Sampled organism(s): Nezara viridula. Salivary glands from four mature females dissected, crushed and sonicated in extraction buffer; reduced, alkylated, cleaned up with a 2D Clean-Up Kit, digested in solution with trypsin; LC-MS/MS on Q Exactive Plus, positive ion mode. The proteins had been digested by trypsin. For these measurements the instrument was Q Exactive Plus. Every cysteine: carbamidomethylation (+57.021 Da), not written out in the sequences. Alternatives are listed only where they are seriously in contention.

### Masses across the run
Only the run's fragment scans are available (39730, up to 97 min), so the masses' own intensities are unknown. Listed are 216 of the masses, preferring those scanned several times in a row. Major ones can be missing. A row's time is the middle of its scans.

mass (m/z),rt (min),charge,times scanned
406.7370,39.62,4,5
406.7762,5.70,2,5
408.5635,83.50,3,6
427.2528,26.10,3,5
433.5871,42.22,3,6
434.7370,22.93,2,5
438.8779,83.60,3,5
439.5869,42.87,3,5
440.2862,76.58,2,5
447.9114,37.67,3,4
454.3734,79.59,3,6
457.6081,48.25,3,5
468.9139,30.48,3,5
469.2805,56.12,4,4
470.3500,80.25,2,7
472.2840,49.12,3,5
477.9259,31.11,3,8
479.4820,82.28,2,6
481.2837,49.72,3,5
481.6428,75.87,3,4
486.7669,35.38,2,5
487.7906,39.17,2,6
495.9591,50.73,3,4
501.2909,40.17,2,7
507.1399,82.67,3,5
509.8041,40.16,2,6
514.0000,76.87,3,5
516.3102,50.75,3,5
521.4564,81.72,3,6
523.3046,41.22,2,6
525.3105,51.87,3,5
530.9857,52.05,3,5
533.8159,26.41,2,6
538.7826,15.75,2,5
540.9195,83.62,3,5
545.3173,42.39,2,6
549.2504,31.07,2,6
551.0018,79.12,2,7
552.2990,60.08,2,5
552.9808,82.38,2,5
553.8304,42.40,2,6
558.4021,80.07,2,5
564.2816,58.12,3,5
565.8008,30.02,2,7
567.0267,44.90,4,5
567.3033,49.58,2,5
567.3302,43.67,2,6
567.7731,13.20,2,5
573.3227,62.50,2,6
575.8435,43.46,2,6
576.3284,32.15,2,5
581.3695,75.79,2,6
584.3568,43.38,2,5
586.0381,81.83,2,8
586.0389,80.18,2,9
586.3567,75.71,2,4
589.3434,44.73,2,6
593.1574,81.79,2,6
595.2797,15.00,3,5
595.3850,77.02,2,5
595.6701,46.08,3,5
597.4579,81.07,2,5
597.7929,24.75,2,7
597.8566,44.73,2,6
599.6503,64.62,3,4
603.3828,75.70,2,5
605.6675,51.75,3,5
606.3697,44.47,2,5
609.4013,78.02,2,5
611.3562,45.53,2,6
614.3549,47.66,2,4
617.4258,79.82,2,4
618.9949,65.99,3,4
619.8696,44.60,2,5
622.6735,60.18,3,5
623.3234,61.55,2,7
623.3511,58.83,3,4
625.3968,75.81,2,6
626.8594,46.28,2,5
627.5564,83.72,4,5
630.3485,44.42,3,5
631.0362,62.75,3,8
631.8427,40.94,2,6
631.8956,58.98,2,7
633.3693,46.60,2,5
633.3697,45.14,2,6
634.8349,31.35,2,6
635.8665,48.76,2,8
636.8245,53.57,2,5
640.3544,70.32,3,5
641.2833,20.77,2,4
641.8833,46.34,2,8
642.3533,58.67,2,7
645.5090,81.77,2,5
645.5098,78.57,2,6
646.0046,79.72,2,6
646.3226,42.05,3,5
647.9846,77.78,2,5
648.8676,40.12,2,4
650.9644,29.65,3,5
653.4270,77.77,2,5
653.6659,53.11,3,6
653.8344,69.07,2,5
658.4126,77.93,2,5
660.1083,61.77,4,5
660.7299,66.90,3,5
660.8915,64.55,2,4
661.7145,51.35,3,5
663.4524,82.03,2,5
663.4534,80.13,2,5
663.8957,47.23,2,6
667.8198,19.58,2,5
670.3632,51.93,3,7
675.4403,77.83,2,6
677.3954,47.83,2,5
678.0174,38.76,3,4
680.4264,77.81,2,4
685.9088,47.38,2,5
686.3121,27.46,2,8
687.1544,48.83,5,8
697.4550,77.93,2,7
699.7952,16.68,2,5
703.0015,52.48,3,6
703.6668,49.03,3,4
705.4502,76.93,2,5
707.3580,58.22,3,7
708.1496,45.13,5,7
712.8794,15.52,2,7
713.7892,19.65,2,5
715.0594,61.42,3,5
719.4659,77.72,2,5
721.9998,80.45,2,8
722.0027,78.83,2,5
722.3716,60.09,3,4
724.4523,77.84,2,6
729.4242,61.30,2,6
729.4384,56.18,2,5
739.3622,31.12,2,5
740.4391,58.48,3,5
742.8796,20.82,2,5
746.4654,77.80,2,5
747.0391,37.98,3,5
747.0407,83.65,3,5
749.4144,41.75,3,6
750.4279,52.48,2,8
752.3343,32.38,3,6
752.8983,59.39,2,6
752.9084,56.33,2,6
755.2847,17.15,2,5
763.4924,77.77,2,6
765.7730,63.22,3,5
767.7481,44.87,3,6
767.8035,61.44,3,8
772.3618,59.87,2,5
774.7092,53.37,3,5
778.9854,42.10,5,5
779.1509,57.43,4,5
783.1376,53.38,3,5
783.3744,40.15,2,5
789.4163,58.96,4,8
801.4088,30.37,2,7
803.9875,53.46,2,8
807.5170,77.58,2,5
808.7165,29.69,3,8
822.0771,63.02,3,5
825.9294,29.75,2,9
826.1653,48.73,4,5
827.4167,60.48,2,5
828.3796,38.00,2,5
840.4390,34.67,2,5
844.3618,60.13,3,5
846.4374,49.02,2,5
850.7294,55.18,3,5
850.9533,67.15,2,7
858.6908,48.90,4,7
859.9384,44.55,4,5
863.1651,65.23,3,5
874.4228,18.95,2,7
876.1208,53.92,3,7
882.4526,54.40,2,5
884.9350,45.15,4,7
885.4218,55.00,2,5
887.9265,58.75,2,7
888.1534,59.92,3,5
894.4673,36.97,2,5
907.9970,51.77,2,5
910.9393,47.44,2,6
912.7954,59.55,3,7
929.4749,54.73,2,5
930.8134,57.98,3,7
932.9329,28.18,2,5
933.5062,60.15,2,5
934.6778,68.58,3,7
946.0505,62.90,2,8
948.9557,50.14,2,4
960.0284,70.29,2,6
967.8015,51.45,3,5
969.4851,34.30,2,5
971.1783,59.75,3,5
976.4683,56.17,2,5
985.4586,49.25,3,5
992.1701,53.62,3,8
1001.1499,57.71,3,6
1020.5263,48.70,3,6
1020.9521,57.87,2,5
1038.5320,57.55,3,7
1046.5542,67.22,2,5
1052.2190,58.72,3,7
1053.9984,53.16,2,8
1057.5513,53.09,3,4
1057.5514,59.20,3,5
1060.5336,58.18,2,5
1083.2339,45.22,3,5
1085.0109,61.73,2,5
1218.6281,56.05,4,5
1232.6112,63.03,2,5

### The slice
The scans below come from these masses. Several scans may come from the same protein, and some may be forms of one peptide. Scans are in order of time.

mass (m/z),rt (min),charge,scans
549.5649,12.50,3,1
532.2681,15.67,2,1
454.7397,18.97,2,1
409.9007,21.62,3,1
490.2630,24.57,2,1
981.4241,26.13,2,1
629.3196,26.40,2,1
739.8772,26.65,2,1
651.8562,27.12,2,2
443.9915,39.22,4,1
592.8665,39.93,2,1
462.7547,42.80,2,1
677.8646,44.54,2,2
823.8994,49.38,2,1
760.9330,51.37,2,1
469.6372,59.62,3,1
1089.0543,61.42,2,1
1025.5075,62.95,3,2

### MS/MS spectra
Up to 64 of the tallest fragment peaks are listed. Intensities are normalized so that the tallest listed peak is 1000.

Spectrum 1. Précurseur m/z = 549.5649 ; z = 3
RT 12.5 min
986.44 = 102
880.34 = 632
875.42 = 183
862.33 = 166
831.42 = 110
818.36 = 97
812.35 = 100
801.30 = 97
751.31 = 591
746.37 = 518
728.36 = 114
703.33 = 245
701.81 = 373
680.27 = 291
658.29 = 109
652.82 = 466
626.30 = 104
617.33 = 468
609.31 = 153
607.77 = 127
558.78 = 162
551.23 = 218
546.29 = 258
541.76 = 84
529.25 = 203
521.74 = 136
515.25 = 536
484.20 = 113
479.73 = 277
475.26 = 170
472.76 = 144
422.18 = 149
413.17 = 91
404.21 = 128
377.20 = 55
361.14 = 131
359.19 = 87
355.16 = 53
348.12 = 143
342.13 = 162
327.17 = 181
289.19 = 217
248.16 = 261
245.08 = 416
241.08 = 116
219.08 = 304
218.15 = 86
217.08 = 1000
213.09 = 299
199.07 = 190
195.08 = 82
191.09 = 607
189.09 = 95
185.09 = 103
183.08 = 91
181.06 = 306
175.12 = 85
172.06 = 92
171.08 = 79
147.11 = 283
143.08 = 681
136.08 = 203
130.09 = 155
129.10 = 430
Fragment matches: none made
Peptide: none found

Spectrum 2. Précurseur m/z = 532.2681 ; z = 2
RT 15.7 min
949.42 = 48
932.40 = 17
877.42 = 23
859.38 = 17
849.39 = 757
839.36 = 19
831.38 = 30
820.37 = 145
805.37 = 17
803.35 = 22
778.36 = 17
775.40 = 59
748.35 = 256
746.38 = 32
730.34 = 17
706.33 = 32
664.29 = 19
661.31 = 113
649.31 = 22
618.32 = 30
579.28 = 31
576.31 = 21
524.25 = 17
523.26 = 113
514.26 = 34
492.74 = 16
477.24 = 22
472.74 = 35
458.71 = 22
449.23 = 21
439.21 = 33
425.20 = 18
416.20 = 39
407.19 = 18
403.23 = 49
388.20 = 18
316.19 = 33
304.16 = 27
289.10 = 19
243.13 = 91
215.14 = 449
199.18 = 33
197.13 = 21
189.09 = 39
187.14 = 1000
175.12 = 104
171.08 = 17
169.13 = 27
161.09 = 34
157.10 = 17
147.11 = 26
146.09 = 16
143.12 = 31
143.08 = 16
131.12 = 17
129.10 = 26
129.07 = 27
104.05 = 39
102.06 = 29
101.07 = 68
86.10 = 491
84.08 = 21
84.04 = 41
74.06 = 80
Fragment matches:
  175.12 y1 +R
  304.16 y2 +E
  403.23 y3 +V
  748.35 y6 +SEE
  849.39 y7 +T
  425.20 y7^2+
  215.14 b2 +TL
  316.19 b3 +T
  730.34 y6-18
  831.38 y7-18
  416.20 y7-18^2+
  472.74 y8-18^2+
  197.13 b2-18
  74.06 a1
  187.14 a2
  523.26 prec-18^2+
  161.09 int. TS-28
  171.08 int. TS-18
  189.09 int. TS
  84.04 Imm-E-18
  86.10 Imm-L/I
  102.06 Imm-E
Peptide: TLTSEEVER
Conf.: confident, 99%
Competing matches: n/a
From: 1-phosphatidylinositol-5-phosphate 4-kinase (NEZAVI_LOCUS9718, A0A9P0MLS8)

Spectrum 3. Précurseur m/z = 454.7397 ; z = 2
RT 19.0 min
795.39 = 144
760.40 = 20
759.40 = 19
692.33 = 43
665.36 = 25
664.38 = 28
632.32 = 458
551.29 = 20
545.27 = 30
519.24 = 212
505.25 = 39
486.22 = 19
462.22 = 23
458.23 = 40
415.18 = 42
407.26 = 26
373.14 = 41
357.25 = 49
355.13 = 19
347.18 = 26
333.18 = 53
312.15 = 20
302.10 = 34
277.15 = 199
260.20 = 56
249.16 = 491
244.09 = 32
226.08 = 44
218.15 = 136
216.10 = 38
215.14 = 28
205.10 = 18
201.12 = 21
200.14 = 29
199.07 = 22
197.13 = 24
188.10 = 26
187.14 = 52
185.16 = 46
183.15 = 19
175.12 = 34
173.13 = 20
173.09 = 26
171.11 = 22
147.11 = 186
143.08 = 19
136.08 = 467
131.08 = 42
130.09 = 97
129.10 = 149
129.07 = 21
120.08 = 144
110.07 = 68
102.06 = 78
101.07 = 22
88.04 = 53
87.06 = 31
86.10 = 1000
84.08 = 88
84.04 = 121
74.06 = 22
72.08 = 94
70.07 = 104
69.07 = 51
Fragment matches:
  147.11 y1 +K
  218.15 y2 +A
  333.18 y3 +D
  462.22 y4 +E
  519.24 y5 +G
  632.32 y6 +I
  795.39 y7 +Y
  277.15 b2 +IY
  129.10 y1-18
  130.09 y1-17
  200.14 y2-18
  201.12 y2-17
  249.16 a2
  171.11 int. IG
  302.10 int. GED
  373.14 int. GEDA
  415.18 int. IGED
  84.04 Imm-E-18
  84.08 Imm-K-17
  86.10 Imm-L/I
  88.04 Imm-D
  102.06 Imm-E
  136.08 Imm-Y
Peptide: IYIGEDAK
Conf.: confident, 99%
Competing matches: n/a
From: 1-phosphatidylinositol-5-phosphate 4-kinase (NEZAVI_LOCUS9718, A0A9P0MLS8)

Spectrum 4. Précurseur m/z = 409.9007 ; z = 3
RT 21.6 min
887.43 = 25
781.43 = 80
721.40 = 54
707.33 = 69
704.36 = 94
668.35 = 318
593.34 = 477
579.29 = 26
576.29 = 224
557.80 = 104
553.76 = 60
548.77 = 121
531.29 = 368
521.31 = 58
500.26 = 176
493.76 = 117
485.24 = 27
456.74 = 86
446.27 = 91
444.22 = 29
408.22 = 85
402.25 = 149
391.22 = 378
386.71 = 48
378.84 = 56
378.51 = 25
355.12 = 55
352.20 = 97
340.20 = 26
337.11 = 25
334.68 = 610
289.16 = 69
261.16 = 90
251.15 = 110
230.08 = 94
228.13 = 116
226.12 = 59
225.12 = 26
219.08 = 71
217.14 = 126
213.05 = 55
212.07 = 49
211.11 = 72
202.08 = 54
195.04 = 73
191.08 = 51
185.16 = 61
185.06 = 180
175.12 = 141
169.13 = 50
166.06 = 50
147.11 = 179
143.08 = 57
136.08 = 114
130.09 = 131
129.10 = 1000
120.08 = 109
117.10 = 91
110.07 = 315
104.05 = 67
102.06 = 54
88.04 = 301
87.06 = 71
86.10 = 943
Fragment matches:
  147.11 y1 +K
  261.16 y2 +N
  408.22 y3 +F
  521.31 y4 +L
  386.71 y6^2+ +NH
  887.43 y7 +D
  444.22 y7^2+
  493.76 y8^2+ +V
  557.80 y9^2+ +K
  129.10 y1-18
  130.09 y1-17
  485.24 y8-17^2+
  86.10 Imm-L/I
  87.06 Imm-N
  88.04 Imm-D
  110.07 Imm-H
  120.08 Imm-F
Peptide: LKVDNHLFNK
Conf.: confident, 99%
Competing matches: n/a
From: 1-phosphatidylinositol-5-phosphate 4-kinase (NEZAVI_LOCUS9718, A0A9P0MLS8)
Probably co-isolated: DNSMIHELNR, charge 3, m/z 410.20; its peaks: y1 175.12, b2 230.08, y2 289.16, y3 402.25, y4 531.29, y5 668.35, y6 781.43

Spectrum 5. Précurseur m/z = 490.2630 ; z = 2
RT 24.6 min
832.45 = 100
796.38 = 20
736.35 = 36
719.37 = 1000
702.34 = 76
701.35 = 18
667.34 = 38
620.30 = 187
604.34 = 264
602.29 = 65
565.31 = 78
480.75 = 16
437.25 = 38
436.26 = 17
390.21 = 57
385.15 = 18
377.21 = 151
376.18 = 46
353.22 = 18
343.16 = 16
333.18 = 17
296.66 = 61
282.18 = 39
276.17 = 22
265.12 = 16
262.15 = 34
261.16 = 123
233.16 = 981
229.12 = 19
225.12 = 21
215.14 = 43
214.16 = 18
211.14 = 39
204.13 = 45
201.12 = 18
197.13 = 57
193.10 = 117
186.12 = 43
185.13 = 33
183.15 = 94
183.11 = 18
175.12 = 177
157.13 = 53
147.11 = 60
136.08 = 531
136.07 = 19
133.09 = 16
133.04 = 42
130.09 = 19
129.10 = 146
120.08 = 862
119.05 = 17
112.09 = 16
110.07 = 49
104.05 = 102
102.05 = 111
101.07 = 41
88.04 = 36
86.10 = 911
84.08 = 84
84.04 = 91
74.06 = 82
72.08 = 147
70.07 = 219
Fragment matches:
  175.12 y1 +R
  276.17 y2 +T
  377.21 y3 +T
  604.34 y5 +NL
  719.37 y6 +D
  832.45 y7 +I
  261.16 b2 +FI
  376.18 b3 +D
  701.35 y6-18
  702.34 y6-17
  233.16 a2
  197.13 int. LT-18
  201.12 int. ID-28
  215.14 int. LT
  229.12 int. ID
  343.16 int. IDN
  74.06 Imm-T
  86.10 Imm-L/I
  88.04 Imm-D
  112.09 Imm-R-17
  120.08 Imm-F
Peptide: FIDNLTTR
Conf.: confident, 99%
Competing matches: n/a
From: Myosin motor domain-containing protein (NEZAVI_LOCUS13683, A0A9P0MV09)

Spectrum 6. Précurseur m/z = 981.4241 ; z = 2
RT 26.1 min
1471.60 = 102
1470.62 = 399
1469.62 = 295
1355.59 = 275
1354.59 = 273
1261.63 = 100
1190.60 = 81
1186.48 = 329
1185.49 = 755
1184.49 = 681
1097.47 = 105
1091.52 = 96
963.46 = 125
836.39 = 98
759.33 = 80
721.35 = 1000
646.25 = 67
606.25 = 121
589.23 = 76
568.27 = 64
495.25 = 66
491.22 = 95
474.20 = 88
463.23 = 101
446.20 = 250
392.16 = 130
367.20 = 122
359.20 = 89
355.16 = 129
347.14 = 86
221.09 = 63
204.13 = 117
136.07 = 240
Fragment matches:
  204.13 y2 +GK
  367.20 y3 +Y
  495.25 y4 +Q
  721.35 y6 +PE
  836.39 y7 +D
  1097.47 y9 +TC
  1184.49 y10 +S
  1354.59 y12 +GI
  1469.62 y13 +D
  221.09 b2 +YG
  392.16 b4 +GN
  491.22 b5 +V
  606.25 b6 +D
  474.20 b5-17
  589.23 b6-17
  646.25 b7-17
  759.33 b8-17
  463.23 a5
  355.16 int. PEQ
  136.07 Imm-Y
  1185.49 y10 isotope
  1355.59 y12 isotope
  1470.62 y13 isotope
Peptide: YGGNVDGISTCDPEQYGK picked at isotope +2
Conf.: confident, 99%
Competing matches: n/a
From: 1-phosphatidylinositol-5-phosphate 4-kinase (NEZAVI_LOCUS9718, A0A9P0MLS8)

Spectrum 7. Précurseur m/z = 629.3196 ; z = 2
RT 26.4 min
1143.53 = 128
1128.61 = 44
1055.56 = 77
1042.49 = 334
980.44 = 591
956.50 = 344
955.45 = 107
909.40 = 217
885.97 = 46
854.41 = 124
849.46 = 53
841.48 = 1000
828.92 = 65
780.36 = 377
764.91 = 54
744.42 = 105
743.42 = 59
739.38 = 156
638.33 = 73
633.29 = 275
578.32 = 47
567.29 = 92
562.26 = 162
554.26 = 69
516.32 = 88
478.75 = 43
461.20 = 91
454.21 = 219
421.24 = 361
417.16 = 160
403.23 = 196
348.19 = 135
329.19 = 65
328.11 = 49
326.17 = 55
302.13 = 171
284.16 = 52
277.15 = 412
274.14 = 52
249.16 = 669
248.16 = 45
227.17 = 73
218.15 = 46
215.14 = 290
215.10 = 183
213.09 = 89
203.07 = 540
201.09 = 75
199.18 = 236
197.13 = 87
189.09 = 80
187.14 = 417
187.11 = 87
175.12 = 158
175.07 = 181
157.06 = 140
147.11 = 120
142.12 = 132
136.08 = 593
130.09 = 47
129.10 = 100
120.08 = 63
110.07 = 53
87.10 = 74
Fragment matches:
  147.11 y1 +K
  218.15 y2 +A
  403.23 y4 +NA
  516.32 y5 +I
  744.42 y7 +DL
  841.48 y8 +P
  421.24 y8^2+
  956.50 y9 +D
  478.75 y9^2+
  1055.56 y10 +V
  203.07 b2 +SD
  302.13 b3 +V
  417.16 b4 +D
  129.10 y1-18
  130.09 y1-17
  175.07 a2
  274.14 a3
  326.17 int. PDL
  328.11 int. DPD
Peptide: SDVDPDLINAAK
Conf.: confident, 99%
Competing matches: n/a
From: Succinyl-CoA:3-ketoacid-coenzyme A transferase (NEZAVI_LOCUS5317, A0A9P0EEG2)
Probably co-isolated: YLAEFATGNDR, charge 2, m/z 628.80; its peaks: y1 175.12, b2 277.15, b3 348.19, y5 562.26, y6 633.29, y7 780.36, y8 909.40, y9 980.44

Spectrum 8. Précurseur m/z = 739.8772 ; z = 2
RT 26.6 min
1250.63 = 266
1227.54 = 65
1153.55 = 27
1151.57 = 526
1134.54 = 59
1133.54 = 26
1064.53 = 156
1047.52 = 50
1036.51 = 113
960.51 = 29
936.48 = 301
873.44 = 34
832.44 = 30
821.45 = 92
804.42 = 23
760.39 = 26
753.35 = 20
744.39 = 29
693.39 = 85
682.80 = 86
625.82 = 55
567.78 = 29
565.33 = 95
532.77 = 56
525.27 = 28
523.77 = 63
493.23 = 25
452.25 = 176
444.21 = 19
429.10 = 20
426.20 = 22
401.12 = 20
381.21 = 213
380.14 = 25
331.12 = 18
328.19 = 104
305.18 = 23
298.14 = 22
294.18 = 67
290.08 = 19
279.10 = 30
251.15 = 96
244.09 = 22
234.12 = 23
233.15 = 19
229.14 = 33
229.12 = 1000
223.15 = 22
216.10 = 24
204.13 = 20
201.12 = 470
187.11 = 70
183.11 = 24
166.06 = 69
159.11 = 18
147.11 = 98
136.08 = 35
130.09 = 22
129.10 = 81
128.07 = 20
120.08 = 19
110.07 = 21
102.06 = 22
Fragment matches:
  147.11 y1 +K
  294.18 y2 +F
  381.21 y3 +S
  452.25 y4 +A
  565.33 y5 +L
  693.39 y6 +Q
  821.45 y7 +Q
  936.48 y8 +D
  1064.53 y9 +Q
  532.77 y9^2+
  1151.57 y10 +S
  1250.63 y11 +V
  625.82 y11^2+
  229.12 b2 +VE
  328.19 b3 +V
  129.10 y1-18
  130.09 y1-17
  804.42 y7-17
  1047.52 y9-17
  523.77 y9-18^2+
  1134.54 y10-17
  567.78 y10-17^2+
  525.27 b5-18
  201.12 a2
  159.11 int. VS-28
  187.11 int. VS
  216.10 int. SQ
  244.09 int. QD
  331.12 int. SQD
  444.21 int. EVSQ
  102.06 Imm-E
  120.08 Imm-F
Peptide: VEVSQDQQLASFK
Conf.: confident, 99%
Competing matches: n/a
From: Myosin motor domain-containing protein (NEZAVI_LOCUS13683, A0A9P0MV09)

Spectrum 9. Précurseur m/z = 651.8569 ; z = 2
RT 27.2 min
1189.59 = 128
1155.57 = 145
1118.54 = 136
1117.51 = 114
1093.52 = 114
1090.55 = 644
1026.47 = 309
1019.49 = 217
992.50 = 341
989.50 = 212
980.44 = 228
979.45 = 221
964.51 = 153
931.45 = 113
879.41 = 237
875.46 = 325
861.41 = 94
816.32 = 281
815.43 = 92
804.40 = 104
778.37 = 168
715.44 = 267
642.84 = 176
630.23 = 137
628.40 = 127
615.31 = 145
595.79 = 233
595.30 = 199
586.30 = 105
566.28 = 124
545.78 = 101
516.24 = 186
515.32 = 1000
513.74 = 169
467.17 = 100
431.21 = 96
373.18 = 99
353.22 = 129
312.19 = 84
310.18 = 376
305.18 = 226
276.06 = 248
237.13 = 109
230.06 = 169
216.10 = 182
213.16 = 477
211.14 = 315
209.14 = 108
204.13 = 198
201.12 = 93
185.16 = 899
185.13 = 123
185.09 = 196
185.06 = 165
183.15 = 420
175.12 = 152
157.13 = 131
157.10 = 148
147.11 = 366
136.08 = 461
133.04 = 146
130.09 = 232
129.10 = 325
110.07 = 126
Fragment matches:
  147.11 y1 +K
  204.13 y2 +G
  305.18 y3 +T
  515.32 y5 +PL
  628.40 y6 +L
  715.44 y7 +S
  875.46 y8 +C
  989.50 y9 +N
  1090.55 y10 +T
  545.78 y10^2+
  213.16 b2 +IV
  129.10 y1-18
  130.09 y1-17
  185.16 a2
  312.19 int. PLT
  133.04 Imm-C(cam)
Peptide: IVTNCSLPLTGK
Conf.: confident, 99%
Competing matches: n/a
From: Succinyl-CoA:3-ketoacid-coenzyme A transferase (NEZAVI_LOCUS5317, A0A9P0EEG2)

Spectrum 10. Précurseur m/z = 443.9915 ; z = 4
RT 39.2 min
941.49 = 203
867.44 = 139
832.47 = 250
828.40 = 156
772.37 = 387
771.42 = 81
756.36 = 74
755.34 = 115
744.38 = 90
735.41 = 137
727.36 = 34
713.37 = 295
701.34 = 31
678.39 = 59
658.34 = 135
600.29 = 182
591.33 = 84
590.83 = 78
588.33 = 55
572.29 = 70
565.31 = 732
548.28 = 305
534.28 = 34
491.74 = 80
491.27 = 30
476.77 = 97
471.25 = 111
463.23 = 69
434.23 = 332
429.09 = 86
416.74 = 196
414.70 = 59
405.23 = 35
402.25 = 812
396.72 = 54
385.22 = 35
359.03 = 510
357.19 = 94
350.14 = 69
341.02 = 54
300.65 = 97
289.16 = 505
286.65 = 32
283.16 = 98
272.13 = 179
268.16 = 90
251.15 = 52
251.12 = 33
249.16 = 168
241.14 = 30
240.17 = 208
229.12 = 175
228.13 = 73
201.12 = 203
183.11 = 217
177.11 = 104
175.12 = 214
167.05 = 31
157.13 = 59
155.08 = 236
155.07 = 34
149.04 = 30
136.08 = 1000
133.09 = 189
Fragment matches:
  175.12 y1 +R
  289.16 y2 +N
  402.25 y3 +I
  565.31 y4 +Y
  283.16 y4^2+
  678.39 y5 +I
  735.41 y6 +G
  832.47 y7 +P
  416.74 y7^2+
  229.12 b2 +LD
  828.40 b7
  414.70 b7^2+
  941.49 b8 +L
  471.25 b8^2+
  548.28 b10^2+ +PG
  272.13 y2-17
  385.22 y3-17
  201.12 a2
  155.08 int. PG
  228.13 int. IN
  251.15 int. HI
  268.16 int. LPG
  350.14 int. PDH
  463.23 int. PDHI
  600.29 int. PDHIH
  713.37 int. PDHIHL
  136.08 Imm-Y
Peptide: LDPDHIHLPGIYINR
Conf.: confident, 99%
Competing matches: n/a
From: Succinyl-CoA:3-ketoacid-coenzyme A transferase (NEZAVI_LOCUS5317, A0A9P0EEG2)

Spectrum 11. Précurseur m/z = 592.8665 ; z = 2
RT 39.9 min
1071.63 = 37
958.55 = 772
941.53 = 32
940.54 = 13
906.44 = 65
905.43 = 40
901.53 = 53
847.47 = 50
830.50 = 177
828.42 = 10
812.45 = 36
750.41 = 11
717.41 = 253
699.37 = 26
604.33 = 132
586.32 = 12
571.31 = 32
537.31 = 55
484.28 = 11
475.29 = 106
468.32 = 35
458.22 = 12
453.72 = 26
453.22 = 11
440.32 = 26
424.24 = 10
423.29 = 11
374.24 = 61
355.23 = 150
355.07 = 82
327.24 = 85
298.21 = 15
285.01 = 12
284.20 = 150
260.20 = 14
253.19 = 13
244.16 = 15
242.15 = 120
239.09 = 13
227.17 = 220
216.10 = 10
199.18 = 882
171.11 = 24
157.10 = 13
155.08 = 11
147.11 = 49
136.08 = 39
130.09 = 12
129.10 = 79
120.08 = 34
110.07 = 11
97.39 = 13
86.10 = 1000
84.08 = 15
Fragment matches:
  147.11 y1 +K
  260.20 y2 +L
  374.24 y3 +N
  475.29 y4 +T
  604.33 y5 +E
  717.41 y6 +L
  830.50 y7 +I
  901.53 y8 +A
  958.55 y9 +G
  1071.63 y10 +I
  227.17 b2 +LI
  284.20 b3 +G
  355.23 b4 +A
  468.32 b5 +I
  129.10 y1-18
  130.09 y1-17
  586.32 y5-18
  940.54 y9-18
  941.53 y9-17
  199.18 a2
  327.24 a4
  440.32 a5
  171.11 int. IG
  216.10 int. TN
  242.15 int. IGA
  298.21 int. AIL
  84.08 Imm-K-17
  86.10 Imm-L/I
Peptide: LIGAILETNLK
Conf.: confident, 99%
Competing matches: n/a
From: Succinyl-CoA:3-ketoacid-coenzyme A transferase (NEZAVI_LOCUS5317, A0A9P0EEG2)

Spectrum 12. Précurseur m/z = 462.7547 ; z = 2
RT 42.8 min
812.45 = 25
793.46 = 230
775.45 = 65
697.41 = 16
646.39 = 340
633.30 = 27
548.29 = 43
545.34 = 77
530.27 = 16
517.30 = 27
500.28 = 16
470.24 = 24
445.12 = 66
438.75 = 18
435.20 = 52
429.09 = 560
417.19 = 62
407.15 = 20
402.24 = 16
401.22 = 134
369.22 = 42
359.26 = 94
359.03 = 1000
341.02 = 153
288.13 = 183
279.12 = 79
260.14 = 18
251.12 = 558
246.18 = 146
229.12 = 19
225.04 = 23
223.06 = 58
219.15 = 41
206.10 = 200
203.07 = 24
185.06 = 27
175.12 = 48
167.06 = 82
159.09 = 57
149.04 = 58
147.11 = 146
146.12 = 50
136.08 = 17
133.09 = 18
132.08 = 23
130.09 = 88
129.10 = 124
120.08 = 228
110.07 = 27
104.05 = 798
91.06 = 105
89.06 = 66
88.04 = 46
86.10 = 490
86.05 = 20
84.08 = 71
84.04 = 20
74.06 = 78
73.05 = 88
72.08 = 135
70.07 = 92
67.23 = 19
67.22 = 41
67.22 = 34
Fragment matches:
  147.11 y1 +K
  246.18 y2 +V
  359.26 y3 +I
  545.34 y4 +W
  646.39 y5 +T
  793.46 y6 +F
  279.12 b2 +MF
  129.10 y1-18
  130.09 y1-17
  775.45 y6-18
  251.12 a2
  260.14 int. TW-28
  288.13 int. TW
  417.19 int. FTW-18
  435.20 int. FTW
  500.28 int. TWIV
  72.08 Imm-V
  74.06 Imm-T
  84.08 Imm-K-17
  86.10 Imm-L/I
  104.05 Imm-M
  120.08 Imm-F
  159.09 Imm-W
Peptide: MFTWIVK
Conf.: confident, 99%
Competing matches: n/a
From: Myosin motor domain-containing protein (NEZAVI_LOCUS13683, A0A9P0MV09)

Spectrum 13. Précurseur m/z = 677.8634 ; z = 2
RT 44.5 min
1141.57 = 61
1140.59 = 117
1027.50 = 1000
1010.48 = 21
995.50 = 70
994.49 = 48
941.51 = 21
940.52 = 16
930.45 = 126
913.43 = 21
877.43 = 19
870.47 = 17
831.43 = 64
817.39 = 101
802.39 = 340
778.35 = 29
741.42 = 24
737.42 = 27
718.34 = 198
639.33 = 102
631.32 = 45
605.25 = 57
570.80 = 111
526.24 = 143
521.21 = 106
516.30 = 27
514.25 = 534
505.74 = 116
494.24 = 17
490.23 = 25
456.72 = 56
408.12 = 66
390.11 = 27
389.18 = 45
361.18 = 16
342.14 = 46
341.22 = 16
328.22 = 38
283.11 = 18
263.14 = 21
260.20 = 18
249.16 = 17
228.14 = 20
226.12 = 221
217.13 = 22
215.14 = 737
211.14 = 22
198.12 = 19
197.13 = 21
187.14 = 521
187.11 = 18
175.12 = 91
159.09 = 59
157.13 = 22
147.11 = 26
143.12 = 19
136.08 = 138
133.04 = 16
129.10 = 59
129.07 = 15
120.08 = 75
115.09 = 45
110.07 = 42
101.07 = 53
Fragment matches:
  175.12 y1 +R
  526.24 y4 +GMY
  639.33 y5 +L
  802.39 y6 +Y
  930.45 y7 +Q
  1027.50 y8 +P
  514.25 y8^2+
  1140.59 y9 +L
  570.80 y9^2+
  215.14 b2 +TL
  328.22 b3 +L
  913.43 y7-17
  1010.48 y8-17
  505.74 y8-17^2+
  197.13 b2-18
  187.14 a2
  198.12 int. PQ-28
  211.14 int. LP
  226.12 int. PQ
  389.18 int. PQY
  101.07 Imm-Q
  136.08 Imm-Y
Peptide: TLLPQYLGMYR
Conf.: confident, 99%
Competing matches: n/a
From: 1-phosphatidylinositol-5-phosphate 4-kinase (NEZAVI_LOCUS9718, A0A9P0MLS8)

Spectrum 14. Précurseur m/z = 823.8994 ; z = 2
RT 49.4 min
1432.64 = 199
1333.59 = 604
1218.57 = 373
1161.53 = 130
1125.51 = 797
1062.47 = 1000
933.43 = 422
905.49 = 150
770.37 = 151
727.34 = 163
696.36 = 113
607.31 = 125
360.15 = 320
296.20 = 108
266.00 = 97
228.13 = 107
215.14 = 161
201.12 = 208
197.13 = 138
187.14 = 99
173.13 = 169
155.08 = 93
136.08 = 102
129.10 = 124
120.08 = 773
Fragment matches:
  607.31 y5
  770.37 y6 +Y
  933.43 y7 +Y
  1062.47 y8 +E
  1161.53 y9 +V
  1218.57 y10 +G
  1333.59 y11 +D
  1432.64 y12 +V
  215.14 b2 +LT
  197.13 b2-18
  296.20 b3-18
  696.36 b7-18
  187.14 a2
  173.13 int. TV-28
  201.12 int. TV
  136.08 Imm-Y
Peptide: LTVDGVEYYMVAMR
Conf.: confident, 99%
Competing matches: n/a
From: 1-phosphatidylinositol-5-phosphate 4-kinase (NEZAVI_LOCUS9718, A0A9P0MLS8)

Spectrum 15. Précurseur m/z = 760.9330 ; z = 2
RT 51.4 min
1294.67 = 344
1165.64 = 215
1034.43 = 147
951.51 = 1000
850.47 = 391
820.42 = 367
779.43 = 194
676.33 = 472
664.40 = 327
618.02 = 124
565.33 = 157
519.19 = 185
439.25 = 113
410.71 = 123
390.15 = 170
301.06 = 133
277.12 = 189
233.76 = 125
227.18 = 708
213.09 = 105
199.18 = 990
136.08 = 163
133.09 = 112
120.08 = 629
Fragment matches:
  565.33 y5
  664.40 y6 +V
  779.43 y7 +D
  850.47 y8 +A
  951.51 y9 +T
  1165.64 y11 +TL
  1294.67 y12 +E
  227.18 b2 +LL
  439.25 b4-18
  199.18 a2
  120.08 Imm-F
Peptide: LLETLTADVGFLTK
Conf.: confident, 99%
Competing matches: n/a
From: 1-phosphatidylinositol-5-phosphate 4-kinase (NEZAVI_LOCUS9718, A0A9P0MLS8)

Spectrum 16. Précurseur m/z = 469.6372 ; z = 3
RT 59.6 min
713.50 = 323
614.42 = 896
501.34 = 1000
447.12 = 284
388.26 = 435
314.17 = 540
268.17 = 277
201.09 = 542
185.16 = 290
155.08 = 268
Fragment matches:
  388.26 y3 +LQK
  501.34 y4 +L
  614.42 y5 +I
  201.09 b2 +AE
  314.17 b3 +L
  155.08 int. PG
  268.17 int. IPG
Peptide: AELIPGIVILLQK
Conf.: confident, 99%
Competing matches: n/a
From: Myosin motor domain-containing protein (NEZAVI_LOCUS13683, A0A9P0MV09)

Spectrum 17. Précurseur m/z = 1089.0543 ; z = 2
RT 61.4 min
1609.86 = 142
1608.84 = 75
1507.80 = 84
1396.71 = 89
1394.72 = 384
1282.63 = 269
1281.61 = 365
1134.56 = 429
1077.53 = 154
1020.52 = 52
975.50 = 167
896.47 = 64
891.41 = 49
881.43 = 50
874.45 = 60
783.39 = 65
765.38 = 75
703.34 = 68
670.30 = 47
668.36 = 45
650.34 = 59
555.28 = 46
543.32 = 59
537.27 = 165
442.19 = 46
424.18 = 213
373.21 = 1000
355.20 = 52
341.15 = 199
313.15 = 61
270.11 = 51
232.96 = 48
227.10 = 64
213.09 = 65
Fragment matches:
  373.21 y3 +PEK
  543.32 y5 +GI
  703.34 y6 +C
  1020.52 y9 +FGL
  1077.53 y10 +G
  1134.56 y11 +G
  1281.61 y12 +F
  1394.72 y13 +L
  1507.80 y14 +I
  1608.84 y15 +T
  670.30 b7
  783.39 b8 +I
  896.47 b9 +L
  355.20 y3-18
  765.38 b8-18
  213.09 int. PD
  227.10 int. PE
  270.11 int. PDG
  341.15 int. PDGA
  442.19 int. PDGAT
  555.28 int. PDGATI
  1609.86 y15 isotope
Peptide: DIPDGATILFGGFGLCGIPEK
Conf.: confident, 99%
Competing matches: n/a
From: Succinyl-CoA:3-ketoacid-coenzyme A transferase (NEZAVI_LOCUS5317, A0A9P0EEG2)

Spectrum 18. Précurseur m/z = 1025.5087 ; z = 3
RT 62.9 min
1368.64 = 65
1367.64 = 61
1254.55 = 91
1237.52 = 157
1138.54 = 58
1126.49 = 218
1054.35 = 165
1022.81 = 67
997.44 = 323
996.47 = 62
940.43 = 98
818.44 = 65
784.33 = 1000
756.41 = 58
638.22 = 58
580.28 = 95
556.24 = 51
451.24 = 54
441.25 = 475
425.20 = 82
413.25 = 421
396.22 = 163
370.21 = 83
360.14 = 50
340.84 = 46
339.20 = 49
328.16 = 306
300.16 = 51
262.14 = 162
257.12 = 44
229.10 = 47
Fragment matches:
  262.14 y2 +DK
  425.20 y3 +Y
  556.24 y4 +M
  784.33 y6 +PM
  940.43 y8 +GV
  997.44 y9 +G
  1126.49 y10 +E
  1254.55 y11 +Q
  1367.64 y12 +I
  328.16 b5
  441.25 b6 +I
  756.41 b9 +PAF
  1237.52 y11-17
  300.16 a5
  413.25 a6
  229.10 int. PM
  257.12 int. GAAG
  339.20 int. AGIP
  360.14 int. PMM
  580.28 int. PAFYT
  1368.64 y12 isotope
Peptide: AGAAGIPAFYTPTAFGTLIQEGGVPMMYDK
Conf.: fairly confident, 90%
Competing matches: n/a
From: Succinyl-CoA:3-ketoacid-coenzyme A transferase (NEZAVI_LOCUS5317, A0A9P0EEG2)

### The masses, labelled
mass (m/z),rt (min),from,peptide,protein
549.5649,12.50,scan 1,not assigned,-
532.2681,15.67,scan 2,TLTSEEVER,1-phosphatidylinositol-5-phosphate 4-kinase (A0A9P0MLS8)
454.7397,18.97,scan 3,IYIGEDAK,1-phosphatidylinositol-5-phosphate 4-kinase (A0A9P0MLS8)
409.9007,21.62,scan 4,LKVDNHLFNK,1-phosphatidylinositol-5-phosphate 4-kinase (A0A9P0MLS8)
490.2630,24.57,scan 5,FIDNLTTR,Myosin motor domain-containing protein (A0A9P0MV09)
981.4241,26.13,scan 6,YGGNVDGISTCDPEQYGK picked at isotope +2,1-phosphatidylinositol-5-phosphate 4-kinase (A0A9P0MLS8)
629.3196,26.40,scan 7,SDVDPDLINAAK,Succinyl-CoA:3-ketoacid-coenzyme A transferase (A0A9P0EEG2)
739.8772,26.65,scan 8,VEVSQDQQLASFK,Myosin motor domain-containing protein (A0A9P0MV09)
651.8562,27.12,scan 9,IVTNCSLPLTGK,Succinyl-CoA:3-ketoacid-coenzyme A transferase (A0A9P0EEG2)
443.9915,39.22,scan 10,LDPDHIHLPGIYINR,Succinyl-CoA:3-ketoacid-coenzyme A transferase (A0A9P0EEG2)
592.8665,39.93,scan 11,LIGAILETNLK,Succinyl-CoA:3-ketoacid-coenzyme A transferase (A0A9P0EEG2)
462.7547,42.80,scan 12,MFTWIVK,Myosin motor domain-containing protein (A0A9P0MV09)
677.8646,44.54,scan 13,TLLPQYLGMYR,1-phosphatidylinositol-5-phosphate 4-kinase (A0A9P0MLS8)
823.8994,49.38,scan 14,LTVDGVEYYMVAMR,1-phosphatidylinositol-5-phosphate 4-kinase (A0A9P0MLS8)
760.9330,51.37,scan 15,LLETLTADVGFLTK,1-phosphatidylinositol-5-phosphate 4-kinase (A0A9P0MLS8)
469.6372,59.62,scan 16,AELIPGIVILLQK,Myosin motor domain-containing protein (A0A9P0MV09)
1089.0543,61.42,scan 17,DIPDGATILFGGFGLCGIPEK,Succinyl-CoA:3-ketoacid-coenzyme A transferase (A0A9P0EEG2)
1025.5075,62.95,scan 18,AGAAGIPAFYTPTAFGTLIQEGGVPMMYDK,Succinyl-CoA:3-ketoacid-coenzyme A transferase (A0A9P0EEG2)

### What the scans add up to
- Scans 2, 3, 4, 6, 13, 14 and 15: 7 peptides of 1-phosphatidylinositol-5-phosphate 4-kinase (NEZAVI_LOCUS9718, A0A9P0MLS8). These scans cover residues 67-76, 141-149, 168-192, 240-247, 250-263 and 378-395 of its 406 residues.
- Scans 5, 8, 12 and 16: 4 peptides of Myosin motor domain-containing protein (NEZAVI_LOCUS13683, A0A9P0MV09). These scans cover residues 23-30, 348-354, 688-700 and 970-982 of its 1003 residues.
- Scans 7, 9, 10, 11, 17 and 18: 6 peptides of Succinyl-CoA:3-ketoacid-coenzyme A transferase (NEZAVI_LOCUS5317, A0A9P0EEG2). These scans cover residues 66-97, 161-190, 268-282, 371-382 and 466-477 of its 530 residues.